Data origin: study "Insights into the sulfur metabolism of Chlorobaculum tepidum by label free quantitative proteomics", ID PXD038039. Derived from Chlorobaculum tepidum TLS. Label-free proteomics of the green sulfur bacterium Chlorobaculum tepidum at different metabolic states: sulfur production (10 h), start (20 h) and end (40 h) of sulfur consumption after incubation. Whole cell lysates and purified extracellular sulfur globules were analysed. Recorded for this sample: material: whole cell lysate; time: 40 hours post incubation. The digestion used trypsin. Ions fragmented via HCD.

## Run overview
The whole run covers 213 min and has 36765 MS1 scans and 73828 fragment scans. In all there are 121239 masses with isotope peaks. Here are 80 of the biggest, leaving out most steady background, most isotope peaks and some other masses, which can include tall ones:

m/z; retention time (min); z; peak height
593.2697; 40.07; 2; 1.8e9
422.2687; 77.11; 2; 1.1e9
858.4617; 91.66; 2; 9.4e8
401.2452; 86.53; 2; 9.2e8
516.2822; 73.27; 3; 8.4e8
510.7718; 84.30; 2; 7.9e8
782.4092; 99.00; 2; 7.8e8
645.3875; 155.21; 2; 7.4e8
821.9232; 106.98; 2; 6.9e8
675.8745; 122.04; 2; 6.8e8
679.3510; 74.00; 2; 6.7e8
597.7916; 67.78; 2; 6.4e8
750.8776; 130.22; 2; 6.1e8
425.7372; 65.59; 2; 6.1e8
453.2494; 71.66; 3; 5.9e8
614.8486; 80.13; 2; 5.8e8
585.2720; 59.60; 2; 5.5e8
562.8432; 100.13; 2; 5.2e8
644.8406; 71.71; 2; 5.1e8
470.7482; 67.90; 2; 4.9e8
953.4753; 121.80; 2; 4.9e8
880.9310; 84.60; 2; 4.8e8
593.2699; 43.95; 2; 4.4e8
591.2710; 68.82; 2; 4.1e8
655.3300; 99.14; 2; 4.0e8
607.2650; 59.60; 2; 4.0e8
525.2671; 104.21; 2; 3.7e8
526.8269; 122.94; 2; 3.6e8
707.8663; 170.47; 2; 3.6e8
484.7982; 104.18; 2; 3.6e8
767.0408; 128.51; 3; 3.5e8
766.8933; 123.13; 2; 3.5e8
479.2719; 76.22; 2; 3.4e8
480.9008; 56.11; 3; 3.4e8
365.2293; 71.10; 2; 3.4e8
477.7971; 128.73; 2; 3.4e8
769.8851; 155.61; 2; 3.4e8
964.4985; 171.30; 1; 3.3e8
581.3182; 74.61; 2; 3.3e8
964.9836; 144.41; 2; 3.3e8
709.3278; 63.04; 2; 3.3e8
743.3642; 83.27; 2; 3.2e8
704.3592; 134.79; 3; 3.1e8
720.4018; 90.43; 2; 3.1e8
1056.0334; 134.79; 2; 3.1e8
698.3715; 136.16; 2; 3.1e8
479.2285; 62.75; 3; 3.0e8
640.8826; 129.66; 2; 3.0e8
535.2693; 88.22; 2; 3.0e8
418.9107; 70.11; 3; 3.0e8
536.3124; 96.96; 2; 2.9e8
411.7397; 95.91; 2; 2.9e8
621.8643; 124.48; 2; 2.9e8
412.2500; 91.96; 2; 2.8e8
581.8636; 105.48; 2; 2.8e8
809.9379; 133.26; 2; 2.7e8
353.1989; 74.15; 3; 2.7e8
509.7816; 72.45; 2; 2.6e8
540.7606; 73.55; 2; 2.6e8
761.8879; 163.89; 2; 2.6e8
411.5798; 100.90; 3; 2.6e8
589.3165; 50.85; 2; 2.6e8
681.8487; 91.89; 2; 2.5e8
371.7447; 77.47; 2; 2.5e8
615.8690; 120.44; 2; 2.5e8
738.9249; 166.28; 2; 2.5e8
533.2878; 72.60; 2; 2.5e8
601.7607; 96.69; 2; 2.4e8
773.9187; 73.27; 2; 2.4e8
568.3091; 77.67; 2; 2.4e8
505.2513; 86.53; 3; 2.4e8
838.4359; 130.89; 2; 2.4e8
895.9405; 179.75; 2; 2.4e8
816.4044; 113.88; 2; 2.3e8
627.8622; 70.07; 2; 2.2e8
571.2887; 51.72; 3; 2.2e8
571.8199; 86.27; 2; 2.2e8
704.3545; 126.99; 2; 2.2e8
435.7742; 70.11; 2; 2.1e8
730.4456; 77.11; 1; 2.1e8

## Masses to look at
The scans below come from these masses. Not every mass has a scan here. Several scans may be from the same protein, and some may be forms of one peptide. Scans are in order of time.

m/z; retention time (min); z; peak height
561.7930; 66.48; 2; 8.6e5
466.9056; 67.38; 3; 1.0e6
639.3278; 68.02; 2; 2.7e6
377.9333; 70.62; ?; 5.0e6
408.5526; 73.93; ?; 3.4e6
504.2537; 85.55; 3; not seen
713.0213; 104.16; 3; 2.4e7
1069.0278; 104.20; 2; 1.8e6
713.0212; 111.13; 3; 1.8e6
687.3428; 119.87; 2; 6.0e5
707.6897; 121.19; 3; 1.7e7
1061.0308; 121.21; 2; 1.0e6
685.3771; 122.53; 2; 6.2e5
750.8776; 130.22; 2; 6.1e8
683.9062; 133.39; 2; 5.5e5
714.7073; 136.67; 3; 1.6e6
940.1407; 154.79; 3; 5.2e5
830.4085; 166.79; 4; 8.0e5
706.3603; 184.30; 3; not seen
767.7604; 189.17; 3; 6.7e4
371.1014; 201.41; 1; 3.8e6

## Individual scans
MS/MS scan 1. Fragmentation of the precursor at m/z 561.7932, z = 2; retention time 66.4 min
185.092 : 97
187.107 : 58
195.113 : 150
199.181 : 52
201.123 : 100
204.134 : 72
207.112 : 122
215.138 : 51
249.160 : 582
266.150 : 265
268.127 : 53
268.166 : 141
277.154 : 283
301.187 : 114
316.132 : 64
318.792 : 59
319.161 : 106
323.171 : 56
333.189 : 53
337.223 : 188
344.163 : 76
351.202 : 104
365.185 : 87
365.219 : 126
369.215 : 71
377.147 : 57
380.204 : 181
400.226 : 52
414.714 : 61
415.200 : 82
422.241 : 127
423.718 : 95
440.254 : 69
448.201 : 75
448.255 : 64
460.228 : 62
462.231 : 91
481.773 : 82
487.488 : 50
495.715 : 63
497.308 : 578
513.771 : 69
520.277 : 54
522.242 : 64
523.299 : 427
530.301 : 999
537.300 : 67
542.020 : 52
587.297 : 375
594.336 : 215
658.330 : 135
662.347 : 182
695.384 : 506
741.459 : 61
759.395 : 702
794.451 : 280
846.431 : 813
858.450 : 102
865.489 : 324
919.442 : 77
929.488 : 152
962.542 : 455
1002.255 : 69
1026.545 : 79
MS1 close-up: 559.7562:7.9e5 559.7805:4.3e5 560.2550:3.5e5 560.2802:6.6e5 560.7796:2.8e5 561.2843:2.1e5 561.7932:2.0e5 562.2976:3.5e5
Best hit: YLSPVTESAR
Reliability: near certain, 99%
Not ruled out: none found
Source protein: Tyrosine recombinase XerC (xerC, Q8KBZ5)
What each peak is:
mz,ion
333.189,y3+
462.231,y4+
662.347,y6+
759.395,y7+
380.204,y7++
846.431,y8+
423.718,y8++
277.154,b2+
414.714,y8-H2O++
249.160,a2+

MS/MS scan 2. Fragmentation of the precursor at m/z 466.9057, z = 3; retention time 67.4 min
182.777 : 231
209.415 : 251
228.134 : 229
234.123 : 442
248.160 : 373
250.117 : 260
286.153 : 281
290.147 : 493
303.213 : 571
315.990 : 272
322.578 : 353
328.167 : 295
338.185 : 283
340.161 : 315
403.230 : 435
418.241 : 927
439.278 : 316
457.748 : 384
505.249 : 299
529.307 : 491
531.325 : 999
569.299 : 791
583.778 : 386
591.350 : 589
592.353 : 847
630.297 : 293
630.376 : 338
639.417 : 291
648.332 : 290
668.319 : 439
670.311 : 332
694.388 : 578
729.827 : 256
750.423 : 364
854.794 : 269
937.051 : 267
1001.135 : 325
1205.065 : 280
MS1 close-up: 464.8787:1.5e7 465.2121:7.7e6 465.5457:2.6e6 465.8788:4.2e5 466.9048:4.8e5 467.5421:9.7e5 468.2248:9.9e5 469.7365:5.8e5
Best hit: NFKADEYIDRK
Reliability: near certain, 99%
Not ruled out: none found
Source protein: 3-oxoacyl-[acyl-carrier-protein] synthase 2 (fabF, Q8KAN8)
What each peak is:
mz,ion
303.213,y2+
418.241,y3+
531.325,y4+
694.388,y5+
505.249,y8++
569.299,y9++
234.123,a2+

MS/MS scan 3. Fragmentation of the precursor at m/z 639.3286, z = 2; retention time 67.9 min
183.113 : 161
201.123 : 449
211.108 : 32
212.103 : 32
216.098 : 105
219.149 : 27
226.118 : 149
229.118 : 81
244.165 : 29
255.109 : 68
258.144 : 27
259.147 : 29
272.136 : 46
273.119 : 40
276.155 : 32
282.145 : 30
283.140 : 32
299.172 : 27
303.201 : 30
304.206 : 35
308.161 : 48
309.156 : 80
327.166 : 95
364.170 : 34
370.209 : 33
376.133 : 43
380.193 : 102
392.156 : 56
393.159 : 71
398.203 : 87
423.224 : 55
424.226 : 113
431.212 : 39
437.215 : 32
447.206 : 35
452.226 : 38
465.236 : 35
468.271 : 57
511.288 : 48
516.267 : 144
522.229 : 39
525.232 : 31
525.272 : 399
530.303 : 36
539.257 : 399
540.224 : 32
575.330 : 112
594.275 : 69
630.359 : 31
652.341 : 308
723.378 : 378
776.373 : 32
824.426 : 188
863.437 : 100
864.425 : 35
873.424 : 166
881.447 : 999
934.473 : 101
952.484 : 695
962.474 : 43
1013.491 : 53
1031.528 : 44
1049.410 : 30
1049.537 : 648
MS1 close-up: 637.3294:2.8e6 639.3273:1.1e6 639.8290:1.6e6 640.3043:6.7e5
Best hit: EVPAGTAISYNR
Reliability: near certain, 99%
Not ruled out: none found
Source protein: Alanine racemase (alr, Q8KB67)
What each peak is:
mz,ion
452.226,y3+
539.257,y4+
652.341,y5+
723.378,y6+
824.426,y7+
881.447,y8+
952.484,y9+
1049.537,y10+
525.272,y10++
229.118,b2+
272.136,y2-NH3+
522.229,y4-NH3+
863.437,y8-H2O+
864.425,y8-NH3+
934.473,y9-H2O+
1031.528,y10-H2O+
516.267,y10-H2O++
211.108,b2-H2O+
308.161,b3-H2O+
201.123,a2+
226.118,int(PAG)
327.166,int(PAGT)
398.203,int(PAGTA)
511.288,int(PAGTAI)
Likely interfering peptide: ANSMPMDNIQR (2+, m/z 638.79): b3+ 273.119, y4+ 530.303, y6+ 776.373, y7+ 873.424

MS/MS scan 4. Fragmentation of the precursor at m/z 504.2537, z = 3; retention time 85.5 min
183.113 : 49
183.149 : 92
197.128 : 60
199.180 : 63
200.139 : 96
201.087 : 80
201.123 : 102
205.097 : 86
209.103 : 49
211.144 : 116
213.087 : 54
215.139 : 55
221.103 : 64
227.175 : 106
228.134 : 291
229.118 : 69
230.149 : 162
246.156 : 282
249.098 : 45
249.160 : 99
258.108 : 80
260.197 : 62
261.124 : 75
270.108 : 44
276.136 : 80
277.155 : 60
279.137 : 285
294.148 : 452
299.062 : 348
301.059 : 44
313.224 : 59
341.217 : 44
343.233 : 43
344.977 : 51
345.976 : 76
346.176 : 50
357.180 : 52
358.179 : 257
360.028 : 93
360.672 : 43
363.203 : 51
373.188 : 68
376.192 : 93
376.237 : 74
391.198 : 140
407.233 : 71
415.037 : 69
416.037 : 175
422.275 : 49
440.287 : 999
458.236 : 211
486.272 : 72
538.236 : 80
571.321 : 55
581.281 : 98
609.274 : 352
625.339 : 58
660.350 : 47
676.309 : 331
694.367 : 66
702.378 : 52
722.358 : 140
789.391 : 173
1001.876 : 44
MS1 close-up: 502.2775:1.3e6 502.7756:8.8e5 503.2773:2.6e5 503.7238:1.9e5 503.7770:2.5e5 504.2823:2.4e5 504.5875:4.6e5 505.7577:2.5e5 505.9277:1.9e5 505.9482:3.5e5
Best hit: HAANSGAIISMPDAR
Reliability: near certain, 99%
Not ruled out: none found
Source protein: Alanine racemase (alr, Q8KB67)
What each peak is:
mz,ion
246.156,y2+
458.236,y4+
676.309,y6+
789.391,y7+
209.103,b2+
538.236,b6+
609.274,b7+
722.358,b8+
581.281,a7+
694.367,a8+

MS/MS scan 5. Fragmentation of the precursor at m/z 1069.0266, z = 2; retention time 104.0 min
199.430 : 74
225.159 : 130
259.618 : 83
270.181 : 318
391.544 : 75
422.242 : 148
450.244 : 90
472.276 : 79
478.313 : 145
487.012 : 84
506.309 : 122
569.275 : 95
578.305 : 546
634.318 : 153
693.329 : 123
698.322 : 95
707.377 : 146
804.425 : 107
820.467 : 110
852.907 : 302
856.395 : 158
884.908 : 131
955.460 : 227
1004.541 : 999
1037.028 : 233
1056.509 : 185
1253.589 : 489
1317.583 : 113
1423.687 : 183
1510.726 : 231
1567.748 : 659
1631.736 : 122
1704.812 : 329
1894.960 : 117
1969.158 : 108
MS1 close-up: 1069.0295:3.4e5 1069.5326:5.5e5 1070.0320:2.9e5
Best hit: IGVVHGSGIGGM(+15.99)TVYDQQFR
Reliability: near certain, 99%
Not ruled out: none found
Source protein: 3-oxoacyl-[acyl-carrier-protein] synthase 2 (fabF, Q8KAN8)
What each peak is:
mz,ion
450.244,y3+
578.305,y4+
693.329,y5+
856.395,y6+
955.460,y7+
1056.509,y8+
1317.583,y11+
1631.736,y15+
884.908,y16++
270.181,b3+
506.309,b5+
707.377,b8+
820.467,b9+
1253.589,y11-CH4SO+
1423.687,y13-CH4SO+
1510.726,y14-CH4SO+
1567.748,y15-CH4SO+
1704.812,y16-CH4SO+
852.907,y16-CH4SO++
478.313,a5+
1037.028,prec-CH4SO++

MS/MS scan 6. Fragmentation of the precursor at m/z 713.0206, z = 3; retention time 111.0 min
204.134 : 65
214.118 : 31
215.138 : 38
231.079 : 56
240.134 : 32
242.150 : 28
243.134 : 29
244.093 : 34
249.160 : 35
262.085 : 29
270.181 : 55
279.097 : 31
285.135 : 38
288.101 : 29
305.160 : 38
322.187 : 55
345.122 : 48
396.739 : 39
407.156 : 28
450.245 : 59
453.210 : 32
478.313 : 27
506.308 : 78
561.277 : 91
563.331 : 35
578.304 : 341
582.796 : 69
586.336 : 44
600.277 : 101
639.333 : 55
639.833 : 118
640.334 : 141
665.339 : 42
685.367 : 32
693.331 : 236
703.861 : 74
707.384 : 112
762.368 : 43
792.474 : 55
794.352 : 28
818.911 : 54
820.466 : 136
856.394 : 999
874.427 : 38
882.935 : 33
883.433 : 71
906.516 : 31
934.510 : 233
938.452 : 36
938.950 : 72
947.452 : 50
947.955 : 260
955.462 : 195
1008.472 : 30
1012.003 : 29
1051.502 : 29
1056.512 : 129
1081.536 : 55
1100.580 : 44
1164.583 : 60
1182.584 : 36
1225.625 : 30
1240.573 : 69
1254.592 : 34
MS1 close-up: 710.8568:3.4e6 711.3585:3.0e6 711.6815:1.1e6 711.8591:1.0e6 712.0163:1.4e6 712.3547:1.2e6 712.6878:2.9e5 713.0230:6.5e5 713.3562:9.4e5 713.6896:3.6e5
The same neutral mass as scan 5, in a different charge state, but 7 min later. Shared peaks include that scan's b8+, b9+, y3+, y4+, y5+, y6+, y7+ and y8+.
Best hit: IGVVHGSGIGGM(+15.99)TVYDQQFR
Reliability: near certain, 99%
Not ruled out: none found
Source protein: 3-oxoacyl-[acyl-carrier-protein] synthase 2 (fabF, Q8KAN8)
What each peak is:
mz,ion
322.187,y2+
450.245,y3+
578.304,y4+
693.331,y5+
856.394,y6+
955.462,y7+
1056.512,y8+
270.181,b3+
506.308,b5+
563.331,b6+
707.384,b8+
820.466,b9+
934.510,b11+
1081.536,b12+
1182.584,b13+
305.160,y2-NH3+
561.277,y4-NH3+
1164.583,b13-H2O+
582.796,b13-H2O++
478.313,a5+
792.474,a9+
906.516,a11+
244.093,int(DQ)
262.085,int(GGM(+15.99))
279.097,int(YD)
407.156,int(YDQ)

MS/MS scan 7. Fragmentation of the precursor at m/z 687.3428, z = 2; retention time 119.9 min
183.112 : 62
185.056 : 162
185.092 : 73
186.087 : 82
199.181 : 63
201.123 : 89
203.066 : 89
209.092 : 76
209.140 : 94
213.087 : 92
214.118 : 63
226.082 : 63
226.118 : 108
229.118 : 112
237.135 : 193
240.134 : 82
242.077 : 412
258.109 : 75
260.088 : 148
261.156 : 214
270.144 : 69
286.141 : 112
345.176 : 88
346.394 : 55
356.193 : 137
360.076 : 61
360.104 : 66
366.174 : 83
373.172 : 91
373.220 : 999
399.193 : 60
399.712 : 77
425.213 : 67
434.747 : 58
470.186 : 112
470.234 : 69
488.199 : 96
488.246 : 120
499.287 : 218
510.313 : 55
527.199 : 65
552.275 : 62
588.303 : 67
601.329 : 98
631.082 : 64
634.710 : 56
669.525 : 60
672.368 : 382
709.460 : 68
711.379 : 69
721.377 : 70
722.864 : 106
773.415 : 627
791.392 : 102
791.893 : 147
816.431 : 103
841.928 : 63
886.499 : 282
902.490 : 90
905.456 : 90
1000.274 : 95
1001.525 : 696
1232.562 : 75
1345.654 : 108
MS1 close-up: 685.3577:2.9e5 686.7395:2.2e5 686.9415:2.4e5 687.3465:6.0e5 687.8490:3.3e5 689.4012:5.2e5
Best hit: DSGLDLTAIDPTR
Reliability: very likely, 90%
Not ruled out: none found
Source protein: 3-oxoacyl-[acyl-carrier-protein] synthase 2 (fabF, Q8KAN8)
What each peak is:
mz,ion
373.220,y3+
488.246,y4+
601.329,y5+
672.368,y6+
773.415,y7+
886.499,y8+
1001.525,y9+
203.066,b2+
260.088,b3+
373.172,b4+
488.199,b5+
356.193,y3-NH3+
470.234,y4-H2O+
434.747,y8-H2O++
185.056,b2-H2O+
242.077,b3-H2O+
470.186,b5-H2O+
345.176,a4+
185.092,int(DP-CO)
201.123,int(LD-CO)
213.087,int(DP)
229.118,int(LD)
286.141,int(GLD)

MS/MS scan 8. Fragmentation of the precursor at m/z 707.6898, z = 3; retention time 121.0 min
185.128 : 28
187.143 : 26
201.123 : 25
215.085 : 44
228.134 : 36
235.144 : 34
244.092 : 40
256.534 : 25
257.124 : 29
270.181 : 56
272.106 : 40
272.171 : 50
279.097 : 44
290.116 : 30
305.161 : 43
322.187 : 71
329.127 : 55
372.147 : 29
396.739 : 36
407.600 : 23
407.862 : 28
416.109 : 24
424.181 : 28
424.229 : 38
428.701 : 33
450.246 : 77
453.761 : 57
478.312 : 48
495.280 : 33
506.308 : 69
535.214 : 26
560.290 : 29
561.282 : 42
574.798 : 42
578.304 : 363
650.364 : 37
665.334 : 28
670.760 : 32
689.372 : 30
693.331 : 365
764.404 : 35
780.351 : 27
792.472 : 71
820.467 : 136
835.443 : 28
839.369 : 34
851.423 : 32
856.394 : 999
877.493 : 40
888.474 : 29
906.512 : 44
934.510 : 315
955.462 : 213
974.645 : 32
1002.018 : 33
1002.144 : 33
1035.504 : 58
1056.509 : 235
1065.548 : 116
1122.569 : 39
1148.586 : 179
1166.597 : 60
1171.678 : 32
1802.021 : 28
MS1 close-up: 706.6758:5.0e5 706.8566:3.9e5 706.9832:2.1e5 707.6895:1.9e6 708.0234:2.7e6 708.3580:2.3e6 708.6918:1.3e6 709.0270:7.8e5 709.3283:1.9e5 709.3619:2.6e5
Relative to scan 5, this peptide measures about 15.99 Da lighter. Recurring here: that scan's b5+, b9+, y3+, y4+, y5+, y6+, y7+ and y8+.
Best hit: IGVVHGSGIGGMTVYDQQFR
Reliability: near certain, 99%
Not ruled out: none found
Source protein: 3-oxoacyl-[acyl-carrier-protein] synthase 2 (fabF, Q8KAN8)
What each peak is:
mz,ion
322.187,y2+
450.246,y3+
578.304,y4+
693.331,y5+
856.394,y6+
428.701,y6++
955.462,y7+
1056.509,y8+
270.181,b3+
506.308,b5+
650.364,b7+
820.467,b9+
877.493,b10+
934.510,b11+
1065.548,b12+
1166.597,b13+
305.161,y2-NH3+
560.290,y4-H2O+
561.282,y4-NH3+
839.369,y6-NH3+
689.372,b8-H2O+
1148.586,b13-H2O+
574.798,b13-H2O++
478.312,a5+
792.472,a9+
906.512,a11+
201.123,int(TV)
228.134,int(GIG)
244.092,int(DQ)
257.124,int(QQ)
272.106,int(GMT-H2O)
279.097,int(YD)
290.116,int(GMT)
535.214,int(YDQQ)

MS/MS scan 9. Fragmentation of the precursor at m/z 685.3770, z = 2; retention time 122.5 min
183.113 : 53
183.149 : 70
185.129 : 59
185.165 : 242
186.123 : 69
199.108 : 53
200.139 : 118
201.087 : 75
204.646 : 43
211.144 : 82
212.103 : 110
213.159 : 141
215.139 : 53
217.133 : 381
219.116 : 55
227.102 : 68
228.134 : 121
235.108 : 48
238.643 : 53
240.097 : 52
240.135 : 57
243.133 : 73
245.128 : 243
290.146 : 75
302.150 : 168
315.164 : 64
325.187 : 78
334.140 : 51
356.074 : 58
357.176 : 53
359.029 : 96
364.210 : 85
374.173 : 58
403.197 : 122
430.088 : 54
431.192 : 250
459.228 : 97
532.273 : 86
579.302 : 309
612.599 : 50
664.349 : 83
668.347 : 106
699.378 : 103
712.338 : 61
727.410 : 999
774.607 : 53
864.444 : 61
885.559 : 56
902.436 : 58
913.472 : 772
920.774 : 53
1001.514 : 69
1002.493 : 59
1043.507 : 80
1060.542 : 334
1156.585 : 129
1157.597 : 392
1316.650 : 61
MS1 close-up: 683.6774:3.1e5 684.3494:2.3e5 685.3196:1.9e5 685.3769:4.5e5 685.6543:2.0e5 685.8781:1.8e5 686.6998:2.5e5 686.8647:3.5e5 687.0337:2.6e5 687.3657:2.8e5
Best hit: IVPFGEPAAEALR
Reliability: very likely, 90%
Not ruled out: none found
Source protein: Tyrosine recombinase XerC (xerC, Q8KBZ5)
What each peak is:
mz,ion
727.410,y7+
364.210,y7++
913.472,y9+
1060.542,y10+
1157.597,y11+
579.302,y11++
213.159,b2+
1043.507,y10-NH3+
185.165,a2+
185.129,int(AL)
199.108,int(EP-CO)
201.087,int(AE)
217.133,int(PF-CO)
227.102,int(EP)
240.135,int(PAA)
245.128,int(PF)
302.150,int(PFG)
334.140,int(FGE)
431.192,int(PFGE)

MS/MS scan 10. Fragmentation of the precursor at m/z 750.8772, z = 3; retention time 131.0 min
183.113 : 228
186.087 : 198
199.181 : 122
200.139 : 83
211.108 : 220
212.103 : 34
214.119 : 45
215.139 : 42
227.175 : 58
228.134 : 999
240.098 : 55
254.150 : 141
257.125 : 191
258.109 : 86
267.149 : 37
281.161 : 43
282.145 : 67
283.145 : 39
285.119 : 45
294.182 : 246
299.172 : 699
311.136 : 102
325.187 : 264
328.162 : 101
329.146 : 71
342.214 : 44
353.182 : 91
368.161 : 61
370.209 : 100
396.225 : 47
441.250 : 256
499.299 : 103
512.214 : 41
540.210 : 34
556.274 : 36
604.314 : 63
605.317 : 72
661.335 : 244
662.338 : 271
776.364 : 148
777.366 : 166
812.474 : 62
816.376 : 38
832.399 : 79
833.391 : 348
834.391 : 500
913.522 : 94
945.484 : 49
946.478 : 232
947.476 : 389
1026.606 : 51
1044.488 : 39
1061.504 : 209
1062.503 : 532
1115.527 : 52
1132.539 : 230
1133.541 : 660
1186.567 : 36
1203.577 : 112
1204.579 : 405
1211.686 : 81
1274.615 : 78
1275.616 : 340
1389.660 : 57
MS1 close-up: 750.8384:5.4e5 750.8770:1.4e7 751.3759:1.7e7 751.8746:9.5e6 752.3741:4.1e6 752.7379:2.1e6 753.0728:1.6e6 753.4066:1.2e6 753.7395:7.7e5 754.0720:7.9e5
Best hit: no peptide assigned
Part of the spectrum fits: LNAAADLGNGYFFK (2+, m/z 750.88): b2+ 228.134, y2+ 294.182, b3+ 299.172, b4+ 370.209, y3+ 441.250, b6+ 556.274, y4+ 604.314, y5+ 661.335, y7+ 832.399, y8+ 945.484

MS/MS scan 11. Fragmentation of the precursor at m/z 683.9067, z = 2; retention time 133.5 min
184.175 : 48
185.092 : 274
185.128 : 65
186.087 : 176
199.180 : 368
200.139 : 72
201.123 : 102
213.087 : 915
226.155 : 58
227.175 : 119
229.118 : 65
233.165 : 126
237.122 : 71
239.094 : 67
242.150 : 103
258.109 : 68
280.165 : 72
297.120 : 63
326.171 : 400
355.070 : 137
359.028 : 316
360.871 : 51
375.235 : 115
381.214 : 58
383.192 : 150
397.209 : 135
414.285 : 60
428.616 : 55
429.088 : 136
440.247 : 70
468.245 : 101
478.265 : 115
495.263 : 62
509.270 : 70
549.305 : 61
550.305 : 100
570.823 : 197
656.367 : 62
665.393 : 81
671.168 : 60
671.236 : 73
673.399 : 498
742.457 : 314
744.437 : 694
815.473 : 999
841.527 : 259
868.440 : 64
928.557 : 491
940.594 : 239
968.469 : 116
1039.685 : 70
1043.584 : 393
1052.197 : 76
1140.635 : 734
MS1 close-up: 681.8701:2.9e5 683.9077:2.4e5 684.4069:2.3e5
Best hit: LIPDIAAGQISIR
Reliability: near certain, 99%
Not ruled out: none found
Source protein: 3-oxoacyl-[acyl-carrier-protein] synthase 2 (fabF, Q8KAN8)
What each peak is:
mz,ion
375.235,y3+
673.399,y6+
744.437,y7+
815.473,y8+
928.557,y9+
1043.584,y10+
1140.635,y11+
570.823,y11++
227.175,b2+
656.367,y6-NH3+
199.180,a2+
185.092,int(PD-CO)
185.128,int(IA)
186.087,int(GQ)
201.123,int(IS)
213.087,int(PD)
229.118,int(DI)
242.150,int(QI)
326.171,int(IPD)
397.209,int(PDIA)
468.245,int(PDIAA)

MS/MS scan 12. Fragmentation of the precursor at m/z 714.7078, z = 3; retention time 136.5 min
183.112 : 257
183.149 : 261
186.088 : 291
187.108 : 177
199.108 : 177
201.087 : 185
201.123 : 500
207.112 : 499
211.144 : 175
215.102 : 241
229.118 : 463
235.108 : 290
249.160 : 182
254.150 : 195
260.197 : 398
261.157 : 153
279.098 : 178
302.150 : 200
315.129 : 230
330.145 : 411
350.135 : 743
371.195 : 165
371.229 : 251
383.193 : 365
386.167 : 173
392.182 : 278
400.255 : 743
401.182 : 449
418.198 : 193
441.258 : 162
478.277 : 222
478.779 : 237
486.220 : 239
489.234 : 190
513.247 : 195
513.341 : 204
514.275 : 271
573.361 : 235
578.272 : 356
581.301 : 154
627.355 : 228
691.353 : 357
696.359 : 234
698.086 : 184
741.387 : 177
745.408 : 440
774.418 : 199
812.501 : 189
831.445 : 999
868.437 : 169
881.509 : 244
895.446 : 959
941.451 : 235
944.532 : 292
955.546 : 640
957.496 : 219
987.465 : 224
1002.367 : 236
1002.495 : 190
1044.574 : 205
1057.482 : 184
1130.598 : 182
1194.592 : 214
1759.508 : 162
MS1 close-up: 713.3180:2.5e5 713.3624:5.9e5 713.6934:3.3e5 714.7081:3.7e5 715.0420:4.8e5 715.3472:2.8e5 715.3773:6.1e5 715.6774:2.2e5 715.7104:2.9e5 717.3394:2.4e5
Best hit: IDYINTHGTATPLGDLAEIK
Reliability: very likely, 90%
Not ruled out: none found
Source protein: 3-oxoacyl-[acyl-carrier-protein] synthase 2 (fabF, Q8KAN8)
What each peak is:
mz,ion
260.197,y2+
573.361,y5+
745.408,y7+
955.546,y9+
478.277,y9++
957.496,y18++
229.118,b2+
392.182,b3+
371.229,y3-H2O+
868.437,b17-H2O++
201.123,a2+
371.195,int(TATP)
383.193,int(PLGD)
478.779,y9++ M+1
Likely interfering peptide: AYDALGFLGM(+15.99)AQR (2+, m/z 714.85): b2+ 235.108, b3+ 350.135, y5+ 578.272, y6+ 691.353, y8+ 895.446, y11+ 1194.592

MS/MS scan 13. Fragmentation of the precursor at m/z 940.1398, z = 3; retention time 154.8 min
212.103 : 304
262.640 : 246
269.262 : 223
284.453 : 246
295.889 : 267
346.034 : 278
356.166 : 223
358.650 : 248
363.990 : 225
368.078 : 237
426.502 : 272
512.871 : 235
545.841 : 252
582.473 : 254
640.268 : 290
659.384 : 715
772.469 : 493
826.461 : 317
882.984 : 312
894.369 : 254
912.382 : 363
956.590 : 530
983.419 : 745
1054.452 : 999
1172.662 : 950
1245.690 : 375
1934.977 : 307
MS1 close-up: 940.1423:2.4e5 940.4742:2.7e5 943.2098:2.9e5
Best hit: SASHEQNSAAAPNGPNLSEALISLGNLR
Reliability: very likely, 90%
Not ruled out: none found
Source protein: Alanine racemase (alr, Q8KB67)
What each peak is:
mz,ion
659.384,y6+
772.469,y7+
956.590,y9+
1172.662,y11+
882.984,y17++
640.268,b6+
912.382,b9+
983.419,b10+
1054.452,b11+
894.369,b9-H2O+
212.103,int(PN)

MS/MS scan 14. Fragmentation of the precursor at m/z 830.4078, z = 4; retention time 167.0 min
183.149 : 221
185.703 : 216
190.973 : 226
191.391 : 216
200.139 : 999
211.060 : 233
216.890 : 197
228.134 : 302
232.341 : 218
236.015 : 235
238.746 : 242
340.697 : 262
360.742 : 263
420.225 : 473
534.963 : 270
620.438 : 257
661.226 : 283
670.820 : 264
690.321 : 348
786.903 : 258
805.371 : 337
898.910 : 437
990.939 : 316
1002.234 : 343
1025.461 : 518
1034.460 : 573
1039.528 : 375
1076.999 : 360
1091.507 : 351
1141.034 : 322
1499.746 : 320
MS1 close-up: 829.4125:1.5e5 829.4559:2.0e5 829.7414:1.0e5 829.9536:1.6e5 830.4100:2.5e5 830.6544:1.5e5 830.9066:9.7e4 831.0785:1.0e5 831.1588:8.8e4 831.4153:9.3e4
Best hit: ASRPYDVDRDGFVMGEGAGSLVIETYESAVK
Reliability: toss-up, 60%
Not ruled out: none found
Source protein: 3-oxoacyl-[acyl-carrier-protein] synthase 2 (fabF, Q8KAN8), if the peptide is right
What each peak is:
mz,ion
1039.528,y9+
690.321,b6+
805.371,b14++
990.939,b19++
1034.460,b20++
1025.461,b20-H2O++

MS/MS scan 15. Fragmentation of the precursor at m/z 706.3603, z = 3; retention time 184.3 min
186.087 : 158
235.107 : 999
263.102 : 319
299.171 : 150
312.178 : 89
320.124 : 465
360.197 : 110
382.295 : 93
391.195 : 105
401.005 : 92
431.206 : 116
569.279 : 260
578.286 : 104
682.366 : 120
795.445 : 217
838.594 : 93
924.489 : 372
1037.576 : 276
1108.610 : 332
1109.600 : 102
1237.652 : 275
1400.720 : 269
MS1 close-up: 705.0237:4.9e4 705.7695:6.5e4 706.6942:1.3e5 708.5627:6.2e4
Best hit: DFGVANIYEAIELLQEHR
Reliability: near certain, 99%
Not ruled out: none found
Source protein: Alanine racemase (alr, Q8KB67)
What each peak is:
mz,ion
312.178,y2+
569.279,y4+
682.366,y5+
795.445,y6+
924.489,y7+
1037.576,y8+
1108.610,y9+
1237.652,y10+
1400.720,y11+
263.102,b2+
320.124,b3+
235.107,a2+
186.087,int(AN)
299.171,int(ANI)
391.195,int(NIY)

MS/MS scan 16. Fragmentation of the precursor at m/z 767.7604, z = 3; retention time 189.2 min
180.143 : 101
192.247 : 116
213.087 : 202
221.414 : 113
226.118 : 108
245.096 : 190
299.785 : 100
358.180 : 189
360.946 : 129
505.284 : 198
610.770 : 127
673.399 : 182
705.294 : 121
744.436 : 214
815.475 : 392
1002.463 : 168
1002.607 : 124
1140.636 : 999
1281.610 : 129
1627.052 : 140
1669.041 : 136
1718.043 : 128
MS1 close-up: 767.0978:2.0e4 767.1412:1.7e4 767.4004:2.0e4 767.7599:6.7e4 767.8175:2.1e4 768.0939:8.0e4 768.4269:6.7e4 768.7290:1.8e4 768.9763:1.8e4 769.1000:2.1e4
Compared with scan 11, the neutral mass is about 934.46 Da heavier. Recurring here: that scan's y6+, y7+, y8+ and y11+.
Best hit: VSPFFIPM(+15.99)LIPDIAAGQISIR
Reliability: toss-up, 60%
Not ruled out: none found
Source protein: 3-oxoacyl-[acyl-carrier-protein] synthase 2 (fabF, Q8KAN8), if the peptide is right
What each peak is:
mz,ion
673.399,y6+
744.436,y7+
815.475,y8+
1140.636,y11+
213.087,int(PD)
245.096,int(PM(+15.99))
358.180,int(IPM(+15.99))
505.284,int(PFFI)

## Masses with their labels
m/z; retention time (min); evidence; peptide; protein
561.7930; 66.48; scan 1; YLSPVTESAR; xerC
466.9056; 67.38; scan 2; NFKADEYIDRK; fabF
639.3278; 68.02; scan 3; EVPAGTAISYNR; alr
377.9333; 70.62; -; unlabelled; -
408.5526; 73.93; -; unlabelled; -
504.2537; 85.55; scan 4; HAANSGAIISMPDAR; alr
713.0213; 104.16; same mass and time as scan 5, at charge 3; IGVVHGSGIGGM(+15.99)TVYDQQFR; fabF
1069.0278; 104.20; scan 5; IGVVHGSGIGGM(+15.99)TVYDQQFR; fabF
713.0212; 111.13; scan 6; IGVVHGSGIGGM(+15.99)TVYDQQFR; fabF
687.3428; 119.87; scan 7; DSGLDLTAIDPTR; fabF
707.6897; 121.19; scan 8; IGVVHGSGIGGMTVYDQQFR; fabF
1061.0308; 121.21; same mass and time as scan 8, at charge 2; IGVVHGSGIGGMTVYDQQFR; fabF
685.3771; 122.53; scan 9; IVPFGEPAAEALR; xerC
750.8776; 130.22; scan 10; unlabelled; -
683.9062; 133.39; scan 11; LIPDIAAGQISIR; fabF
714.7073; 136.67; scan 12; IDYINTHGTATPLGDLAEIK; fabF
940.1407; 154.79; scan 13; SASHEQNSAAAPNGPNLSEALISLGNLR; alr
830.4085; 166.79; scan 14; ASRPYDVDRDGFVMGEGAGSLVIETYESAVK (uncertain); fabF, if the peptide is right
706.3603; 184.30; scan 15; DFGVANIYEAIELLQEHR; alr
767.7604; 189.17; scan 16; VSPFFIPM(+15.99)LIPDIAAGQISIR (uncertain); fabF, if the peptide is right
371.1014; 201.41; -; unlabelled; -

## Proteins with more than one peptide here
- Scans 1 and 9: 2 peptides of Tyrosine recombinase XerC (xerC, Q8KBZ5). These scans cover residues 213-225 and 269-278 of its 336 residues.
- Scans 2, 5, 6, 7, 8, 11 and 12: 5 peptides of 3-oxoacyl-[acyl-carrier-protein] synthase 2 (fabF, Q8KAN8). These scans cover residues 54-64, 86-118, 136-148 and 296-315 of its 413 residues. Scans 14 and 16 may belong here too.
- Scans 3, 4, 13 and 15: 4 peptides of Alanine racemase (alr, Q8KB67). These scans cover residues 2-29, 72-89, 216-230 and 270-281 of its 383 residues.